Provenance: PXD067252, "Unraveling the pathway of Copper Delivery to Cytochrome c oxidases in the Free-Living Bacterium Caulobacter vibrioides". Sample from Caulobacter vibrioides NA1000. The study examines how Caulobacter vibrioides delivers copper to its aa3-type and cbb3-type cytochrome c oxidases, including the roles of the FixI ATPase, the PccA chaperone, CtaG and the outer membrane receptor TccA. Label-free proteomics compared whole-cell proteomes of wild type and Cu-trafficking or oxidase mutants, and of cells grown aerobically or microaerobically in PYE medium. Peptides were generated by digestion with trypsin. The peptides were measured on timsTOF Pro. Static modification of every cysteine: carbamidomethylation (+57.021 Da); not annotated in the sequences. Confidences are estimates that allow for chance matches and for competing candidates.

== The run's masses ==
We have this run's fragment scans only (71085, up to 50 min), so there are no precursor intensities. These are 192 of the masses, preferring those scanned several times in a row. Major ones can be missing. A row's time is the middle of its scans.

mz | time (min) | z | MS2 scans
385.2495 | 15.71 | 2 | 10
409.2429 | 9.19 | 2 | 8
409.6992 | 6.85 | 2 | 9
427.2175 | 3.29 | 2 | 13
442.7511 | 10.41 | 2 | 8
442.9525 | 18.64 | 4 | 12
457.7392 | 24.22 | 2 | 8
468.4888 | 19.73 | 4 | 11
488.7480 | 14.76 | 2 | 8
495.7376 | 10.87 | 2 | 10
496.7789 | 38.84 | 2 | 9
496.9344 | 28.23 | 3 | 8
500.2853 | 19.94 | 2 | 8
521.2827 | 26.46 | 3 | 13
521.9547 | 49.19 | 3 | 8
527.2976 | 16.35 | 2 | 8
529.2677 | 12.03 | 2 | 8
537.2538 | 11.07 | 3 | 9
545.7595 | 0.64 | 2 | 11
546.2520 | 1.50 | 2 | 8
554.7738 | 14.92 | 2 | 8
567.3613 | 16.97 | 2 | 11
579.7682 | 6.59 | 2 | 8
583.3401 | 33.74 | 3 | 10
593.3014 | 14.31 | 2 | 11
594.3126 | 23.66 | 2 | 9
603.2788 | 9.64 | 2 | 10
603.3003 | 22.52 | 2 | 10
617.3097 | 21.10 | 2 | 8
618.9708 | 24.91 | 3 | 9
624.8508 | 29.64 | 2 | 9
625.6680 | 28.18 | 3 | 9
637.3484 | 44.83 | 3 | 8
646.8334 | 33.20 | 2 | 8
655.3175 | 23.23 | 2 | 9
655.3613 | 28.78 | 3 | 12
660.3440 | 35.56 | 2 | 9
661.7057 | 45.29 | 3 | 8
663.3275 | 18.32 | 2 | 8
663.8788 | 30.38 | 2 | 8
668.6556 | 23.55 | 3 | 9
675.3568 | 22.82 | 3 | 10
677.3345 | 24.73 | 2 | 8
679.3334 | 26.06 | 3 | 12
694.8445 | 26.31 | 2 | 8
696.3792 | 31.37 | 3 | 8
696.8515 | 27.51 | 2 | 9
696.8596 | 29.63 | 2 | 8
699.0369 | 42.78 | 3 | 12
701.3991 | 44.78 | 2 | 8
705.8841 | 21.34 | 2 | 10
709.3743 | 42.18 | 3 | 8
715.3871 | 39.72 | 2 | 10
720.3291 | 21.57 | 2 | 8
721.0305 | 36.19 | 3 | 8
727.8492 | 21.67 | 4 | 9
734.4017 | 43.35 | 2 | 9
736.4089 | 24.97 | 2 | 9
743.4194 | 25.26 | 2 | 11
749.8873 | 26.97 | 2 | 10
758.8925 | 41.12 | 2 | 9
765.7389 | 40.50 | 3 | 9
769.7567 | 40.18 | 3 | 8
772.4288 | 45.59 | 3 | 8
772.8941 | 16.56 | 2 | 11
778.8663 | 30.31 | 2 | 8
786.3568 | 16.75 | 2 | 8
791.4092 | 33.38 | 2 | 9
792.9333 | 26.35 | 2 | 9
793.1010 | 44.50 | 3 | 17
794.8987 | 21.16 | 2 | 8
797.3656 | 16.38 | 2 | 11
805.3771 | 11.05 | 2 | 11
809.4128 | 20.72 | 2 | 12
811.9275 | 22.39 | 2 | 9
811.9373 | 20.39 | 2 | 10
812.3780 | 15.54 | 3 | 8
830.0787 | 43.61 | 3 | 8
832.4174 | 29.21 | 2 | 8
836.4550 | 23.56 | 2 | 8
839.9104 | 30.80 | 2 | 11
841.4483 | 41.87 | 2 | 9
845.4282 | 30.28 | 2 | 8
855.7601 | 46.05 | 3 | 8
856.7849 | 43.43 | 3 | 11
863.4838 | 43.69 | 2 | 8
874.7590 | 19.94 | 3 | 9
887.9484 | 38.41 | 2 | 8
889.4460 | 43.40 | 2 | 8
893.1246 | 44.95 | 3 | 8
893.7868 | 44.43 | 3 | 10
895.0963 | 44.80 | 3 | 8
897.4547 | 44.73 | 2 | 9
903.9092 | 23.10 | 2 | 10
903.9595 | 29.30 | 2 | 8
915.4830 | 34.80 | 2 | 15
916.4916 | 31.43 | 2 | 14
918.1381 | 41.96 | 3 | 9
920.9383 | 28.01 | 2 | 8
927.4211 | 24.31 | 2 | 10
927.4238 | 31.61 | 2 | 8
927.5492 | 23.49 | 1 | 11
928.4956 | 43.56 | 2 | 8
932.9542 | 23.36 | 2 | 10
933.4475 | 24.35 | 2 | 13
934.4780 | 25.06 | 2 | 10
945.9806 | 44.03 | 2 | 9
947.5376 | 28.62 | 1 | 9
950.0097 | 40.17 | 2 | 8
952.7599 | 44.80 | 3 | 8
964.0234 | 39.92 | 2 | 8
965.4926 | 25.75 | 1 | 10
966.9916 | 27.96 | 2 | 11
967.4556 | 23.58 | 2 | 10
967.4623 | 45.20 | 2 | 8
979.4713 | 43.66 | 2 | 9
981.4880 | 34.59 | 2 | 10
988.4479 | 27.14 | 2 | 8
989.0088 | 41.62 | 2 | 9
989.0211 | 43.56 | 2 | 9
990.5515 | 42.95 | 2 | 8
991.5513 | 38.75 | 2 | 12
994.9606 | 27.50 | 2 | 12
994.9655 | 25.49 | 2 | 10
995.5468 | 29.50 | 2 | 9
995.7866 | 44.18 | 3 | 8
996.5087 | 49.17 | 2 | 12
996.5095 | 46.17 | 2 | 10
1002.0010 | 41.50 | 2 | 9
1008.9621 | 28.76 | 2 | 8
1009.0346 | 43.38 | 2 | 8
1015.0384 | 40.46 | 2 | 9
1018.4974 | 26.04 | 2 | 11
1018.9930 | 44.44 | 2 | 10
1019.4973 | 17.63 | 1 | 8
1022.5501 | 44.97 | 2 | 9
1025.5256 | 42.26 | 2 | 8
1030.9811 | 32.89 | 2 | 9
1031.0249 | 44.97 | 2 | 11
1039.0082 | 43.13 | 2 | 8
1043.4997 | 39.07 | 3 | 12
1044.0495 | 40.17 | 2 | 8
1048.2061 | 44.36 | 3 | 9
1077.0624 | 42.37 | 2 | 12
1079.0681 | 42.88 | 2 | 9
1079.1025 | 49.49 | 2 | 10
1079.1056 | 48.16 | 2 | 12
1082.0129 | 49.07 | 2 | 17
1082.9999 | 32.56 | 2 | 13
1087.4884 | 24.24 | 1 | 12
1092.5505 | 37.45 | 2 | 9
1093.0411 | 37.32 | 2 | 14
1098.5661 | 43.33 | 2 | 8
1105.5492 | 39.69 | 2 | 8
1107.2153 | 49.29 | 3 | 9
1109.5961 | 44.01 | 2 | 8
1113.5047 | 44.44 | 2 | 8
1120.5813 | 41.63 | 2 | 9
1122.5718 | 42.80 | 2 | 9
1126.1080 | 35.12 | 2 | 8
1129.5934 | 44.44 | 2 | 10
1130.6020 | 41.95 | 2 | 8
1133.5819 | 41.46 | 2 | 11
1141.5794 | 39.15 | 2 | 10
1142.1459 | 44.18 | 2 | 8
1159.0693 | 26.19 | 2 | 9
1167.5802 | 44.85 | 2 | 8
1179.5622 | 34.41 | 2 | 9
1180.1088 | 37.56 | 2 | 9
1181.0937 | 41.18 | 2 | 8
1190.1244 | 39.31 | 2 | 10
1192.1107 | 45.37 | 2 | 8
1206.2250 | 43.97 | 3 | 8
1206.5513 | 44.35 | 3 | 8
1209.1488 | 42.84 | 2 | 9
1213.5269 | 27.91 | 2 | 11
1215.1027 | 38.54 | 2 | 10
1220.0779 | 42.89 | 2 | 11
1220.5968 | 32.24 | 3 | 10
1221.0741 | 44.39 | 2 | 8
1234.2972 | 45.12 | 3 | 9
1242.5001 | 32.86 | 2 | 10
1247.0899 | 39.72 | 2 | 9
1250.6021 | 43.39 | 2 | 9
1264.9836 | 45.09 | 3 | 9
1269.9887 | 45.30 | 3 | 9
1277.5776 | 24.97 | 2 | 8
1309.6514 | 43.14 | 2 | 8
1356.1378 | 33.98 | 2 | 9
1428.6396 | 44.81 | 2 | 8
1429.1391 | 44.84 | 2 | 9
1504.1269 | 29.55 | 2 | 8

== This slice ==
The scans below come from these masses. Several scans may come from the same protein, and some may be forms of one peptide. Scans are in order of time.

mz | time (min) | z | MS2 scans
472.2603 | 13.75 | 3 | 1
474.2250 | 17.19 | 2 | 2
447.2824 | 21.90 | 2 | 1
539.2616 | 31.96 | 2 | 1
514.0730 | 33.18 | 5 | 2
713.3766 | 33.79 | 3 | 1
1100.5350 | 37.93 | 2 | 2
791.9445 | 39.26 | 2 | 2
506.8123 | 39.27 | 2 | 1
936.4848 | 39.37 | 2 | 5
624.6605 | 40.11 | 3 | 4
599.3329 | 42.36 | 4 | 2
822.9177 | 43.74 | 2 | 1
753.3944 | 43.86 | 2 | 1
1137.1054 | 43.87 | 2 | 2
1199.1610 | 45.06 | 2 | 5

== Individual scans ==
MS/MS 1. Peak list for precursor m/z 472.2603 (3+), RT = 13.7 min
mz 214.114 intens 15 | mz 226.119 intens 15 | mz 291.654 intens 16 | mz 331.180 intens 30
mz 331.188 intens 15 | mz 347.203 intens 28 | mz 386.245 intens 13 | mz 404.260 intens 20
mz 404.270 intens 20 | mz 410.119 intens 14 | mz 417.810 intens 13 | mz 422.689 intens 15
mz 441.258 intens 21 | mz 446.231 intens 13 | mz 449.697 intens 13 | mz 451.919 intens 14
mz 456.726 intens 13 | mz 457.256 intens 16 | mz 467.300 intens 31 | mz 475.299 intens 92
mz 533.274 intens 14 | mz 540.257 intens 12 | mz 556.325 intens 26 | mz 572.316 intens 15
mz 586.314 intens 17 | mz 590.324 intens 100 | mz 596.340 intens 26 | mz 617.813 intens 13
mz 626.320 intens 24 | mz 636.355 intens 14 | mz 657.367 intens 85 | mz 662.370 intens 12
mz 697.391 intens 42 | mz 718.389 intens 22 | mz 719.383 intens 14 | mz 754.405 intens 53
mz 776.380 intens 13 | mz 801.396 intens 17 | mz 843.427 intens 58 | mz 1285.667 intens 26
Putative peptide: KPQIETGADATRK (prob. 99%)
Protein: DNA-directed RNA polymerase subunit alpha (rpoA, B8H4F8)
Ion assignments:
590.324 y5
475.299 y4
754.405 b7
697.391 b6
467.300 b4
596.340 b5
626.320 b12-NH3++
718.389 y7
404.260 y3
586.314 y11-H2O++
331.188 y6++
226.119 internal PQ
572.316 y5-H2O
386.245 y3-H2O

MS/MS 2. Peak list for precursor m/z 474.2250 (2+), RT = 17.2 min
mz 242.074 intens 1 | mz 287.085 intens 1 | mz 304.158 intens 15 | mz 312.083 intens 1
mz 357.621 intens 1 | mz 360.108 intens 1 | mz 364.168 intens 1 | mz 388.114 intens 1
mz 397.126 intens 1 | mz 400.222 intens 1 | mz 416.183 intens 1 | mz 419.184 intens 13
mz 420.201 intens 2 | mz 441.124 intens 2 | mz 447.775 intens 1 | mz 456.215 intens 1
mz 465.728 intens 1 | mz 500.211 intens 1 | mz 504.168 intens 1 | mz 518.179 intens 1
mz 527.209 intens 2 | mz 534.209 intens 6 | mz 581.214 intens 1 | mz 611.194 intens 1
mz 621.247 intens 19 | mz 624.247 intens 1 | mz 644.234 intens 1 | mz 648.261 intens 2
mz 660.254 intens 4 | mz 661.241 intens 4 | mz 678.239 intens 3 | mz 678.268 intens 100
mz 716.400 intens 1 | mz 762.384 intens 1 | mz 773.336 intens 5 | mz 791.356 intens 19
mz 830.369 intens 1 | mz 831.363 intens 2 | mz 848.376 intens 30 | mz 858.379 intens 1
Putative peptide: VGLGSDDER (prob. 99%)
Protein: TonB-dependent receptor (CCNA_03444, A0A0H3CDA5)
Ion assignments:
678.268 y6
848.376 y8
791.356 y7
621.247 y5
304.158 y2
419.184 y3
534.209 y4
773.336 b8
660.254 y6-H2O
661.241 y6-NH3
831.363 y8-NH3
830.369 y8-H2O
416.183 y8-NH3++

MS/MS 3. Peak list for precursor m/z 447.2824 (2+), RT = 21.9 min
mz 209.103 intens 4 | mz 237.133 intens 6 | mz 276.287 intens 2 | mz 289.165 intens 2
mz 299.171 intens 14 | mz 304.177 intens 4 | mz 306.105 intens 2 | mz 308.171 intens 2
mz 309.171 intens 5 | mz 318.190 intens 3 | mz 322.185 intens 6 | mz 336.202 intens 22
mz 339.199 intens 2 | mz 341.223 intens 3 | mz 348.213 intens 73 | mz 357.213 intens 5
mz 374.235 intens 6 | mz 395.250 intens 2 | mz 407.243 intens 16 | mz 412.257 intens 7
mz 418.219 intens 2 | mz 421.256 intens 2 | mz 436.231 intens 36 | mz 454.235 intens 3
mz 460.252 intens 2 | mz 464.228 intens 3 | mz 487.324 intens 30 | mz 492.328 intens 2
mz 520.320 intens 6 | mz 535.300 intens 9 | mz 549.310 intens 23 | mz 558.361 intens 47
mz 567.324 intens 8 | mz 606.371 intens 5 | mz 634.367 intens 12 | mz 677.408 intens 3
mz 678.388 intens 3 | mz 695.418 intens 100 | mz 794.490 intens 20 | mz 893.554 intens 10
Putative peptide: VVHALNLK (prob. 99%)
Protein: Transcriptional regulator, antitoxin protein higA (higA, A0A0H3CCG3)
Ion assignments:
695.418 y6
348.213 y6++
558.361 y5
436.231 internal HALN
487.324 y4
336.202 b3
794.490 y7
407.243 b4
299.171 internal ALN
634.367 b6
893.554 precursor
412.257 internal ALNL
237.133 internal VH
374.235 y3
322.185 internal HAL
520.320 b5
357.213 y3-NH3
309.171 b6-NH3++
606.371 a6
209.103 internal HA
318.190 b3-H2O
678.388 y6-NH3
492.328 a5
308.171 internal VHA
421.256 internal VHAL

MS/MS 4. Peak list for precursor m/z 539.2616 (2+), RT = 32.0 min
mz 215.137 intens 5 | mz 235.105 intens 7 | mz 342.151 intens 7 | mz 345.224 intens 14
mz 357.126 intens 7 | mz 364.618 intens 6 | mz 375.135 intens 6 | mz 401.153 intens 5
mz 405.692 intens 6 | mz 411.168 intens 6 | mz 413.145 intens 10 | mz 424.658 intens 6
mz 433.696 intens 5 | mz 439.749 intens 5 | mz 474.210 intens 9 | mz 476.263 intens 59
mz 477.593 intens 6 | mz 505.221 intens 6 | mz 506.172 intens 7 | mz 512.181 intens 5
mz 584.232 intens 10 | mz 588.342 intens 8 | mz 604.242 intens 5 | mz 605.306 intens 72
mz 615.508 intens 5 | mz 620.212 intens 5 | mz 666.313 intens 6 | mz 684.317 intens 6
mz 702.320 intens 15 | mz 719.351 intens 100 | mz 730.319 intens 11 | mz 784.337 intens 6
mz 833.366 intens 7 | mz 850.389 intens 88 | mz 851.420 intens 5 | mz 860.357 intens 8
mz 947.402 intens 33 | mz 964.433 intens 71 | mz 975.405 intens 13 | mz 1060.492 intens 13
Putative peptide: INMNEMIGR (prob. 99%)
Protein: 3-oxoacyl-(Acyl-carrier-protein) synthase III (CCNA_01509, A0A0H3C9K7)
Ion assignments:
719.351 y6
850.389 y7
605.306 y5
964.433 y8
476.263 y4
947.402 y8-NH3
702.320 y6-NH3
345.224 y3
474.210 y8-NH3++
833.366 y7-NH3
342.151 b3-NH3
506.172 internal MNEM
375.135 internal MNE

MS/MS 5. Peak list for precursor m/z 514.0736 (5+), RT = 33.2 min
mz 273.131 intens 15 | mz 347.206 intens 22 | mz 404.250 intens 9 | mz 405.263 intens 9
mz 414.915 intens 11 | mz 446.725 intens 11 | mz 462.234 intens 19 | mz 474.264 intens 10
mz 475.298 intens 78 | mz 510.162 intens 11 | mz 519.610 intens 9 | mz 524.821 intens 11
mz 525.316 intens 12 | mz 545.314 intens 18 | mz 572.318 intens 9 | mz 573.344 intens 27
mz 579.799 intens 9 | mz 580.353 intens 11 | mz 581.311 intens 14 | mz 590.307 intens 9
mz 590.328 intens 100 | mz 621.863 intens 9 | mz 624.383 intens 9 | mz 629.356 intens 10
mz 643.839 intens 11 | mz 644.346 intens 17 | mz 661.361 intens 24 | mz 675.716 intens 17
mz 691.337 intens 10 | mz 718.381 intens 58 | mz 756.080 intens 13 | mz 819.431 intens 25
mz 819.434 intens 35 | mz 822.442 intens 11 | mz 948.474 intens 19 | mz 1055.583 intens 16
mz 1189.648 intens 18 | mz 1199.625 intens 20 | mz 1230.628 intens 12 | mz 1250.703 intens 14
Compared with scan 1, this peptide measures about 1151.57 Da heavier. Recurring here: that scan's y4, y5 and y7.
Putative peptide: NWNELIRPEKPQIETGADATRK (prob. 90%)
Protein: DNA-directed RNA polymerase subunit alpha (rpoA, B8H4F8)
Ion assignments:
590.328 y5
475.298 y4
718.381 y7
819.431 y8
661.361 y6
948.474 y9
644.346 y12++ isotope
273.131 a2
756.080 y20+++
643.839 y12++
572.318 y5-H2O

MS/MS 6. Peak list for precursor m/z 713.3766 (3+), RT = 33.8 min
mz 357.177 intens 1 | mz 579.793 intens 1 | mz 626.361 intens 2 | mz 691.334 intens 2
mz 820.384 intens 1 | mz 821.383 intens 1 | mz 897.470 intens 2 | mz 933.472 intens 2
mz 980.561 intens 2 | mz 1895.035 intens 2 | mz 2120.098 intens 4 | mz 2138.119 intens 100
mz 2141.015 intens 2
Putative peptide: NELIRPEKPQIETGADATR (prob. 90%)
Protein: DNA-directed RNA polymerase subunit alpha (rpoA, B8H4F8)
Ion assignments:
2138.119 precursor
1895.035 y17
980.561 b8
691.334 y7
626.361 b5
933.472 y9
579.793 y11++
357.177 b3
820.384 y8

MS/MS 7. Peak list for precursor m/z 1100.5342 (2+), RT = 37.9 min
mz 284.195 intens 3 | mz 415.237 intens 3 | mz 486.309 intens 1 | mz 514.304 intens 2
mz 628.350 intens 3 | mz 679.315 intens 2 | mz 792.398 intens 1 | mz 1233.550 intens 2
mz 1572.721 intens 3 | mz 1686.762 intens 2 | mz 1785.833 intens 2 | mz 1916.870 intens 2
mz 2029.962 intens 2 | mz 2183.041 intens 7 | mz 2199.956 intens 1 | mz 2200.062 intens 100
Putative peptide: AVLMVNPEICSGHLNFQDR (prob. 90%)
Protein: 3-oxoacyl-(Acyl-carrier-protein) synthase III (CCNA_01509, A0A0H3C9K7)
Ion assignments:
2200.062 precursor
1572.721 y13
628.350 b6
415.237 b4
284.195 b3
1686.762 y14
1916.870 y16
514.304 b5
1785.833 y15
679.315 y5
2029.962 y17
1233.550 y10
792.398 y6
486.309 a5

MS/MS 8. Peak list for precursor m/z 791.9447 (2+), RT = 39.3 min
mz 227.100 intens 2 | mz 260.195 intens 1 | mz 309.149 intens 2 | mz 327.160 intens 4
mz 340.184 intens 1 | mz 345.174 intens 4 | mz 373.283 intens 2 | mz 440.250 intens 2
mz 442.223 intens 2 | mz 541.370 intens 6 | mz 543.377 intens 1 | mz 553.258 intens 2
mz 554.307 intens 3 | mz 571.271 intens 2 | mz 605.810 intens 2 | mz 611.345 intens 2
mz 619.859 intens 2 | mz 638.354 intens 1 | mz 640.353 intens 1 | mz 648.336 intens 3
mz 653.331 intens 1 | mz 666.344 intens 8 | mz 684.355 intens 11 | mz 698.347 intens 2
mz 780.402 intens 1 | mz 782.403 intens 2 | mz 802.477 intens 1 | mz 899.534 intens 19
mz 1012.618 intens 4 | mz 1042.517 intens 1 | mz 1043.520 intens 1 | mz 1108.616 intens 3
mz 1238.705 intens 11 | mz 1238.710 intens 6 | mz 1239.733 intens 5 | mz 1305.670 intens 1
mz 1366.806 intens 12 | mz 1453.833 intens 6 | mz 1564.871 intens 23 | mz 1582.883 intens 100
Putative peptide: ESKPELPFNPALLK (prob. 99%)
Protein: DNA-directed RNA polymerase subunit alpha (rpoA, B8H4F8)
Ion assignments:
1582.883 precursor
899.534 y8
1366.806 y12
684.355 b6
666.344 b6-H2O
1453.833 y13
541.370 y5
1238.710 y11
345.174 b3
1012.618 y9
619.859 y11++
605.810 b11++
571.271 b5
698.347 internal PELPFN
611.345 y11-NH3++
373.283 y3
553.258 b5-H2O
442.223 b4
340.184 internal PEL
1305.670 b12-H2O
802.477 y7
1043.520 b9 isotope
260.195 y2
1042.517 b9

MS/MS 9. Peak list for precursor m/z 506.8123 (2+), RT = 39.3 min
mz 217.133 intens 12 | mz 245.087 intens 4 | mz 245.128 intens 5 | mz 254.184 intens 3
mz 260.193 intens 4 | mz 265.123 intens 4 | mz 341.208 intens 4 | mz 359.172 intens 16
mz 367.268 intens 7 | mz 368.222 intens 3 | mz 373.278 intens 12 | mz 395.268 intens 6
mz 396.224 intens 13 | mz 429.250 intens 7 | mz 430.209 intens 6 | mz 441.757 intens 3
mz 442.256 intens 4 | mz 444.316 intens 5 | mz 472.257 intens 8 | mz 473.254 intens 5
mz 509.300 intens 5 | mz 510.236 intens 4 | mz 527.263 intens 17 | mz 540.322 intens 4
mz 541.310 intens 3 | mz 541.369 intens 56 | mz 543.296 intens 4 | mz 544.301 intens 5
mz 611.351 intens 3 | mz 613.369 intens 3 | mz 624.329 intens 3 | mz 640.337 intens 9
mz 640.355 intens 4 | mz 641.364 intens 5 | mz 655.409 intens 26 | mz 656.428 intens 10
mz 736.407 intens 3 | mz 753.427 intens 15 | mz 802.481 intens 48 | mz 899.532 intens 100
Compared with scan 8, the neutral mass is about 570.26 Da lighter. Recurring here: that scan's y2, y3, y5, y7 and y8. Shifted by that mass: that scan's b9 to 472.257 (b4 here).
Putative peptide: LPFNPALLK (prob. 99%)
Protein: DNA-directed RNA polymerase subunit alpha (rpoA, B8H4F8)
Ion assignments:
899.532 y8
541.369 y5
802.481 y7
655.409 y6
527.263 internal PFNPA
359.172 internal PFN
753.427 b7
396.224 internal NPAL
217.133 internal PF-CO
373.278 y3
640.337 b6
472.257 b4
430.209 internal FNPA
245.128 internal PF
444.316 y4
260.193 y2
736.407 b7-NH3
441.757 y8-NH3++

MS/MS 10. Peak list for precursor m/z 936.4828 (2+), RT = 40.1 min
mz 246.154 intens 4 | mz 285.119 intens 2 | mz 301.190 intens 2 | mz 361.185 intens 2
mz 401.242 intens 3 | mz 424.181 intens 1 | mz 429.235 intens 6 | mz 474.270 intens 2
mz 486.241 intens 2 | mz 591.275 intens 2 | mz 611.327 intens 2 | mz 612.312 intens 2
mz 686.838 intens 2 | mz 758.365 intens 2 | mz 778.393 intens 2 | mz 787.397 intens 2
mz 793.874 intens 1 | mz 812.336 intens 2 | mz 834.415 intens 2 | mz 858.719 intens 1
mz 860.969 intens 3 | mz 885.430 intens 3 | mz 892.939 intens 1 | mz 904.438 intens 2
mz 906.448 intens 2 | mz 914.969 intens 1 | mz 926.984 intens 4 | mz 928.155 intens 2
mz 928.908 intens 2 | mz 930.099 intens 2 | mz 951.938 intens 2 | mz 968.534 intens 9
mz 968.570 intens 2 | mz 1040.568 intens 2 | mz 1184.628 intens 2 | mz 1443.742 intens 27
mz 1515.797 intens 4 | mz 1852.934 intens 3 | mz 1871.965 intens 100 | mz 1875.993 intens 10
Putative peptide: LSVEPYSGAPLFHLDAR (prob. 90%)
Protein: Phosphoserine phosphatase (CCNA_03141, A0A0H3CE17)
Ion assignments:
1871.965 precursor
1443.742 y13
968.534 y8
429.235 b4
246.154 y2
401.242 a4
758.365 b7-H2O
611.327 y5
778.393 y14-NH3++
474.270 y4
904.438 b9
361.185 y3

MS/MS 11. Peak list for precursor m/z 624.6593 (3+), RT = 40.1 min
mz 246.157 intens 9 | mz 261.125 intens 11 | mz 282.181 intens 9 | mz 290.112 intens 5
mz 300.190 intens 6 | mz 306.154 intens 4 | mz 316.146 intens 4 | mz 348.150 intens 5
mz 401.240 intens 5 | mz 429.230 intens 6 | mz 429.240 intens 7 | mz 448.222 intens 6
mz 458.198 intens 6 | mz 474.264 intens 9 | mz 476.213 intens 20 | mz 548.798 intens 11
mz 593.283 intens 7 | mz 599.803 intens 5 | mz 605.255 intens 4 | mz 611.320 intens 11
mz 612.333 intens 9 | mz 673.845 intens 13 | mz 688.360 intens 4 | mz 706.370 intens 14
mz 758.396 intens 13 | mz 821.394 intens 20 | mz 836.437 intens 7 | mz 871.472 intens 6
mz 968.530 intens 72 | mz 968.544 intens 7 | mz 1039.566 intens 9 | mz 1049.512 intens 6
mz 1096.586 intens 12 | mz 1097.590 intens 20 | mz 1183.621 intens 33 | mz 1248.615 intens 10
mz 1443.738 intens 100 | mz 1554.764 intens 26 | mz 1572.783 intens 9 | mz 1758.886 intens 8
The same neutral mass as scan 10, in a different charge state and at about the same time. Shared peaks include that scan's b4, y2, y4, y5, y8 and y13.
Putative peptide: LSVEPYSGAPLFHLDAR (prob. 99%)
Protein: Phosphoserine phosphatase (CCNA_03141, A0A0H3CE17)
Ion assignments:
1443.738 y13
968.530 y8
1183.621 y11
1554.764 y14-H2O
476.213 internal PYSGA
673.845 y12++
758.396 y6
1096.586 y10
611.320 y5
261.125 internal PY
548.798 y10++
1039.566 y9
474.264 y4
282.181 b3-H2O
246.157 y2
1572.783 y14
1758.886 y16
836.437 y15++
429.230 b4
871.472 y7
300.190 b3
401.240 a4
Likely co-fragmented peptide: EADLDLWTMR (2+), giving y4 593.283, y5 706.370, y6 821.394, y8 1049.512

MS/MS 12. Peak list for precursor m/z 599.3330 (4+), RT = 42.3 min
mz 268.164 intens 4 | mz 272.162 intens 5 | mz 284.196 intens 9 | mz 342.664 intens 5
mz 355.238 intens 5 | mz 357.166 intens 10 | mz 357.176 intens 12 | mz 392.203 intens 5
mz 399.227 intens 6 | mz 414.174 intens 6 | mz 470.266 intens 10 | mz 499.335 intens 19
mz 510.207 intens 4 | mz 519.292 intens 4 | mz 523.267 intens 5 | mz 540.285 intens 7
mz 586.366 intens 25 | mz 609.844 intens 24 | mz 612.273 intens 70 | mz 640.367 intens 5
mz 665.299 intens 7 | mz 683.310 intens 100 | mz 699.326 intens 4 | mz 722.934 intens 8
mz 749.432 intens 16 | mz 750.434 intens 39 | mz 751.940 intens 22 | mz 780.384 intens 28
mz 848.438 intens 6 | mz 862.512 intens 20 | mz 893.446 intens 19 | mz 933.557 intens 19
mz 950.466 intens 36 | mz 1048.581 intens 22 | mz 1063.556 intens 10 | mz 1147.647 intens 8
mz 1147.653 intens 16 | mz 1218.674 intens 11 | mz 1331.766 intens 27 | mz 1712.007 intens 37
Putative peptide: NRPEDAPIGLIAVDALYSPVKR (prob. 99%)
Protein: DNA-directed RNA polymerase subunit alpha (rpoA, B8H4F8)
Ion assignments:
683.310 b6
612.273 b5
1712.007 y16
950.466 b9
1331.766 y12
586.366 y5
609.844 y11++
1048.581 y9
862.512 y7
893.446 b8
499.335 y4
933.557 y8
749.432 y6
357.176 internal AVDA
1218.674 y11
1063.556 b10
284.196 internal IGL
1147.647 y10
722.934 y13++
665.299 b6-H2O
268.164 internal PIG

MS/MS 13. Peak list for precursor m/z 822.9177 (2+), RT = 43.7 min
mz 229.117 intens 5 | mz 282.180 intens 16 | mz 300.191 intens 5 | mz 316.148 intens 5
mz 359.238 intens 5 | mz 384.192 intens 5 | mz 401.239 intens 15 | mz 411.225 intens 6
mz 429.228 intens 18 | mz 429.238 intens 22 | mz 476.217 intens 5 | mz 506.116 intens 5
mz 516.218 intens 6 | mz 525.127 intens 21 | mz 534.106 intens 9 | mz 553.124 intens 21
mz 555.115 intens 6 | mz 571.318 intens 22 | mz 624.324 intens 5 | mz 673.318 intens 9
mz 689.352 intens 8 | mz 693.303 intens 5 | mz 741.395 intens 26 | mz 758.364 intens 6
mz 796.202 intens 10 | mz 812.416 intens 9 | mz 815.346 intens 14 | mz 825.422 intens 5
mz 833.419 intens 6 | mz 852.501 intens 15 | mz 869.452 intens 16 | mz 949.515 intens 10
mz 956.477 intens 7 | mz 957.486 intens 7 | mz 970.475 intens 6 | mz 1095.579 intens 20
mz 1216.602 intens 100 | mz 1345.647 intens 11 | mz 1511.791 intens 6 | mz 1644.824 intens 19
Relative to scan 10, this peptide measures about 227.13 Da lighter. The peaks in common include that scan's b4. Moved by the same mass: scan 10's y5 to 384.192 (y3 here), y8 to 741.395 (y6 here), y13 to 1216.602 (y11 here).
Putative peptide: LSVEPYSGAPLFHLD (prob. 99%)
Protein: Phosphoserine phosphatase (CCNA_03141, A0A0H3CE17)
Ion assignments:
1216.602 y11
741.395 y6
429.238 b4
1644.824 precursor
282.180 b3-H2O
869.452 y8
401.239 a4
1345.647 y12
812.416 y7
673.318 y12++
689.352 b6
957.486 y9 isotope
956.477 y9
411.225 b4-H2O
1511.791 b14
758.364 b7-H2O
833.419 b8
476.217 internal PYSGA
384.192 y3
300.191 b3
229.117 y2-H2O
316.148 internal SVE

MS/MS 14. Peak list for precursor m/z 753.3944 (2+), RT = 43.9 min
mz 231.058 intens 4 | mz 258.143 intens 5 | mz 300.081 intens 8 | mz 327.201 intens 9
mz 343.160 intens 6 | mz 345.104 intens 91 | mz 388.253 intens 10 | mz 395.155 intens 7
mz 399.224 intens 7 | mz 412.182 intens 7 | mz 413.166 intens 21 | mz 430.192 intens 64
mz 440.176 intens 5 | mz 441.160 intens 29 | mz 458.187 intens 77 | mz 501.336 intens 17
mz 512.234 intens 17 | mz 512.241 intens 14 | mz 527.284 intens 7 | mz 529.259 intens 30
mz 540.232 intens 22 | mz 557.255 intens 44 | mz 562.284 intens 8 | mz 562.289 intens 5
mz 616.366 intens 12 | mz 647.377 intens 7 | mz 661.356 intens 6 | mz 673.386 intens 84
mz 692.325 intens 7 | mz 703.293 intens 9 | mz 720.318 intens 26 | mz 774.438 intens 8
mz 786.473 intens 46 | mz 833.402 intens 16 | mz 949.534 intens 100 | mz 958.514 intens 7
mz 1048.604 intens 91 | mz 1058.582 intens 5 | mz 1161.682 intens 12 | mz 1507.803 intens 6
Putative peptide: N[Deamidated]DNIVYIGDLIQK (prob. 55%) / NDN[Deamidated]IVYIGDLIQK (prob. 40%)
Protein: DNA-directed RNA polymerase subunit alpha (rpoA, B8H4F8)
Ion assignments (top candidate):
949.534 y8
1048.604 y9
345.104 b3
673.386 y6
458.187 b4
430.192 a4
786.473 y7
557.255 b5
529.259 a5
441.160 b4-NH3
720.318 b6
540.232 b5-NH3
501.336 y4
833.402 b7
616.366 y5
1161.682 y10
388.253 y3
327.201 internal NIV
703.293 b6-NH3
399.224 internal IGDL
692.325 a6
343.160 internal DNI
440.176 b4-H2O
258.143 y2-NH3
231.058 b2

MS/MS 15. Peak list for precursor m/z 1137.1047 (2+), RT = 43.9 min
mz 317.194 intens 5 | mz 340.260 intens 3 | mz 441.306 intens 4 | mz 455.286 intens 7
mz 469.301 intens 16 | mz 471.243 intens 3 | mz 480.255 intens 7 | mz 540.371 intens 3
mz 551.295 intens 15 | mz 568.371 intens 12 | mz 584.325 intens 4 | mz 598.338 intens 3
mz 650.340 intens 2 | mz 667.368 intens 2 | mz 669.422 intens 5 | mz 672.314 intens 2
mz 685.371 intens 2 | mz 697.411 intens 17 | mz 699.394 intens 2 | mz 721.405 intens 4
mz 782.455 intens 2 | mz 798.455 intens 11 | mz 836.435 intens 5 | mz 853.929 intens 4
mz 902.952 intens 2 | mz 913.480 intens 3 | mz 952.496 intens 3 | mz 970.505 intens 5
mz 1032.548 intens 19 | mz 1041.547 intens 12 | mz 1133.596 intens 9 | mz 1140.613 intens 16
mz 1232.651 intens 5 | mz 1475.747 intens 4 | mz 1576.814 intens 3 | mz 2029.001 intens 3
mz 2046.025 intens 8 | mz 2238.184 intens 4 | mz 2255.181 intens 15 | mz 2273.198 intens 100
Putative peptide: LILEVETN[Deamidated]GAVTPVDAVAYAAR (prob. 98%)
Protein: DNA-directed RNA polymerase subunit alpha (rpoA, B8H4F8)
Ion assignments:
2273.198 precursor
1032.548 y10
697.411 b6
1140.613 b11
469.301 b4
551.295 y5
1041.547 b10
568.371 b5
798.455 b7
1133.596 y11
455.286 internal ILEV
480.255 y4
669.422 a6
836.435 y8
317.194 y3
970.505 b9
1232.651 y12
721.405 y7
1475.747 y15
441.306 a4
2029.001 y20-H2O
340.260 b3
1576.814 y16
913.480 b8
540.371 a5
952.496 b9-H2O
471.243 internal LEVE
902.952 y18++

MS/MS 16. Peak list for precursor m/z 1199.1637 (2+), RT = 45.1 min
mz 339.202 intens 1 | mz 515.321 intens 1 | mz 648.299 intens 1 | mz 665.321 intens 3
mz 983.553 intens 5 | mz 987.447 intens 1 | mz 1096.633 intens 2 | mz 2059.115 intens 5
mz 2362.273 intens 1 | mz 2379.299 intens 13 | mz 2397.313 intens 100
Putative peptide: QPIPNDPGNALALLPGSNLSLAPK (prob. 60%) / something unlisted (prob. 40%)
Protein: TonB-dependent receptor (CCNA_03444, A0A0H3CDA5), if the peptide is right
Ion assignments:
2397.313 precursor
2059.115 y21
983.553 y10
665.321 b6
1096.633 y11
515.321 y5
339.202 b3
648.299 b6-NH3
987.447 b10-NH3

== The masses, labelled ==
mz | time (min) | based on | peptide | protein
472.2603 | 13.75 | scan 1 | KPQIETGADATRK | rpoA
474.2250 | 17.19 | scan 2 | VGLGSDDER | TonB-dependent receptor (A0A0H3CDA5)
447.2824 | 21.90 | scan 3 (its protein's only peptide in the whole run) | VVHALNLK | higA (rests on one peptide)
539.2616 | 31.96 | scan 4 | INMNEMIGR | 3-oxoacyl-(Acyl-carrier-protein) synthase III (A0A0H3C9K7)
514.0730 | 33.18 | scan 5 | NWNELIRPEKPQIETGADATRK | rpoA
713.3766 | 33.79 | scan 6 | NELIRPEKPQIETGADATR | rpoA
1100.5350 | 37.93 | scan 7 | AVLMVNPEICSGHLNFQDR | 3-oxoacyl-(Acyl-carrier-protein) synthase III (A0A0H3C9K7)
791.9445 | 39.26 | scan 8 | ESKPELPFNPALLK | rpoA
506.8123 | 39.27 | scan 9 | LPFNPALLK | rpoA
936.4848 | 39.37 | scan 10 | LSVEPYSGAPLFHLDAR | Phosphoserine phosphatase (A0A0H3CE17)
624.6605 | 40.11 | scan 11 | LSVEPYSGAPLFHLDAR | Phosphoserine phosphatase (A0A0H3CE17)
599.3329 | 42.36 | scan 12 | NRPEDAPIGLIAVDALYSPVKR | rpoA
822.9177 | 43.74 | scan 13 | LSVEPYSGAPLFHLD | Phosphoserine phosphatase (A0A0H3CE17)
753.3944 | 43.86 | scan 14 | N[Deamidated]DNIVYIGDLIQK (site uncertain) | rpoA
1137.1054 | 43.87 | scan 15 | LILEVETN[Deamidated]GAVTPVDAVAYAAR | rpoA
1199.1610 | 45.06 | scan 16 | QPIPNDPGNALALLPGSNLSLAPK (uncertain) | TonB-dependent receptor (A0A0H3CDA5), if the peptide is right

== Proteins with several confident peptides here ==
- Scans 1, 5, 6, 8, 9, 12, 14 and 15: 8 peptides of DNA-directed RNA polymerase subunit alpha (rpoA, B8H4F8). These scans cover residues 5-26, 160-181, 200-221, 243-256 and 273-285 of its 338 residues.
- Scans 4 and 7: 2 peptides of 3-oxoacyl-(Acyl-carrier-protein) synthase III (CCNA_01509, A0A0H3C9K7). These scans cover residues 177-195 and 300-308 of its 371 residues.
- Scans 10, 11 and 13: 2 peptides of Phosphoserine phosphatase (CCNA_03141, A0A0H3CE17). These scans cover residues 123-139 of its 171 residues.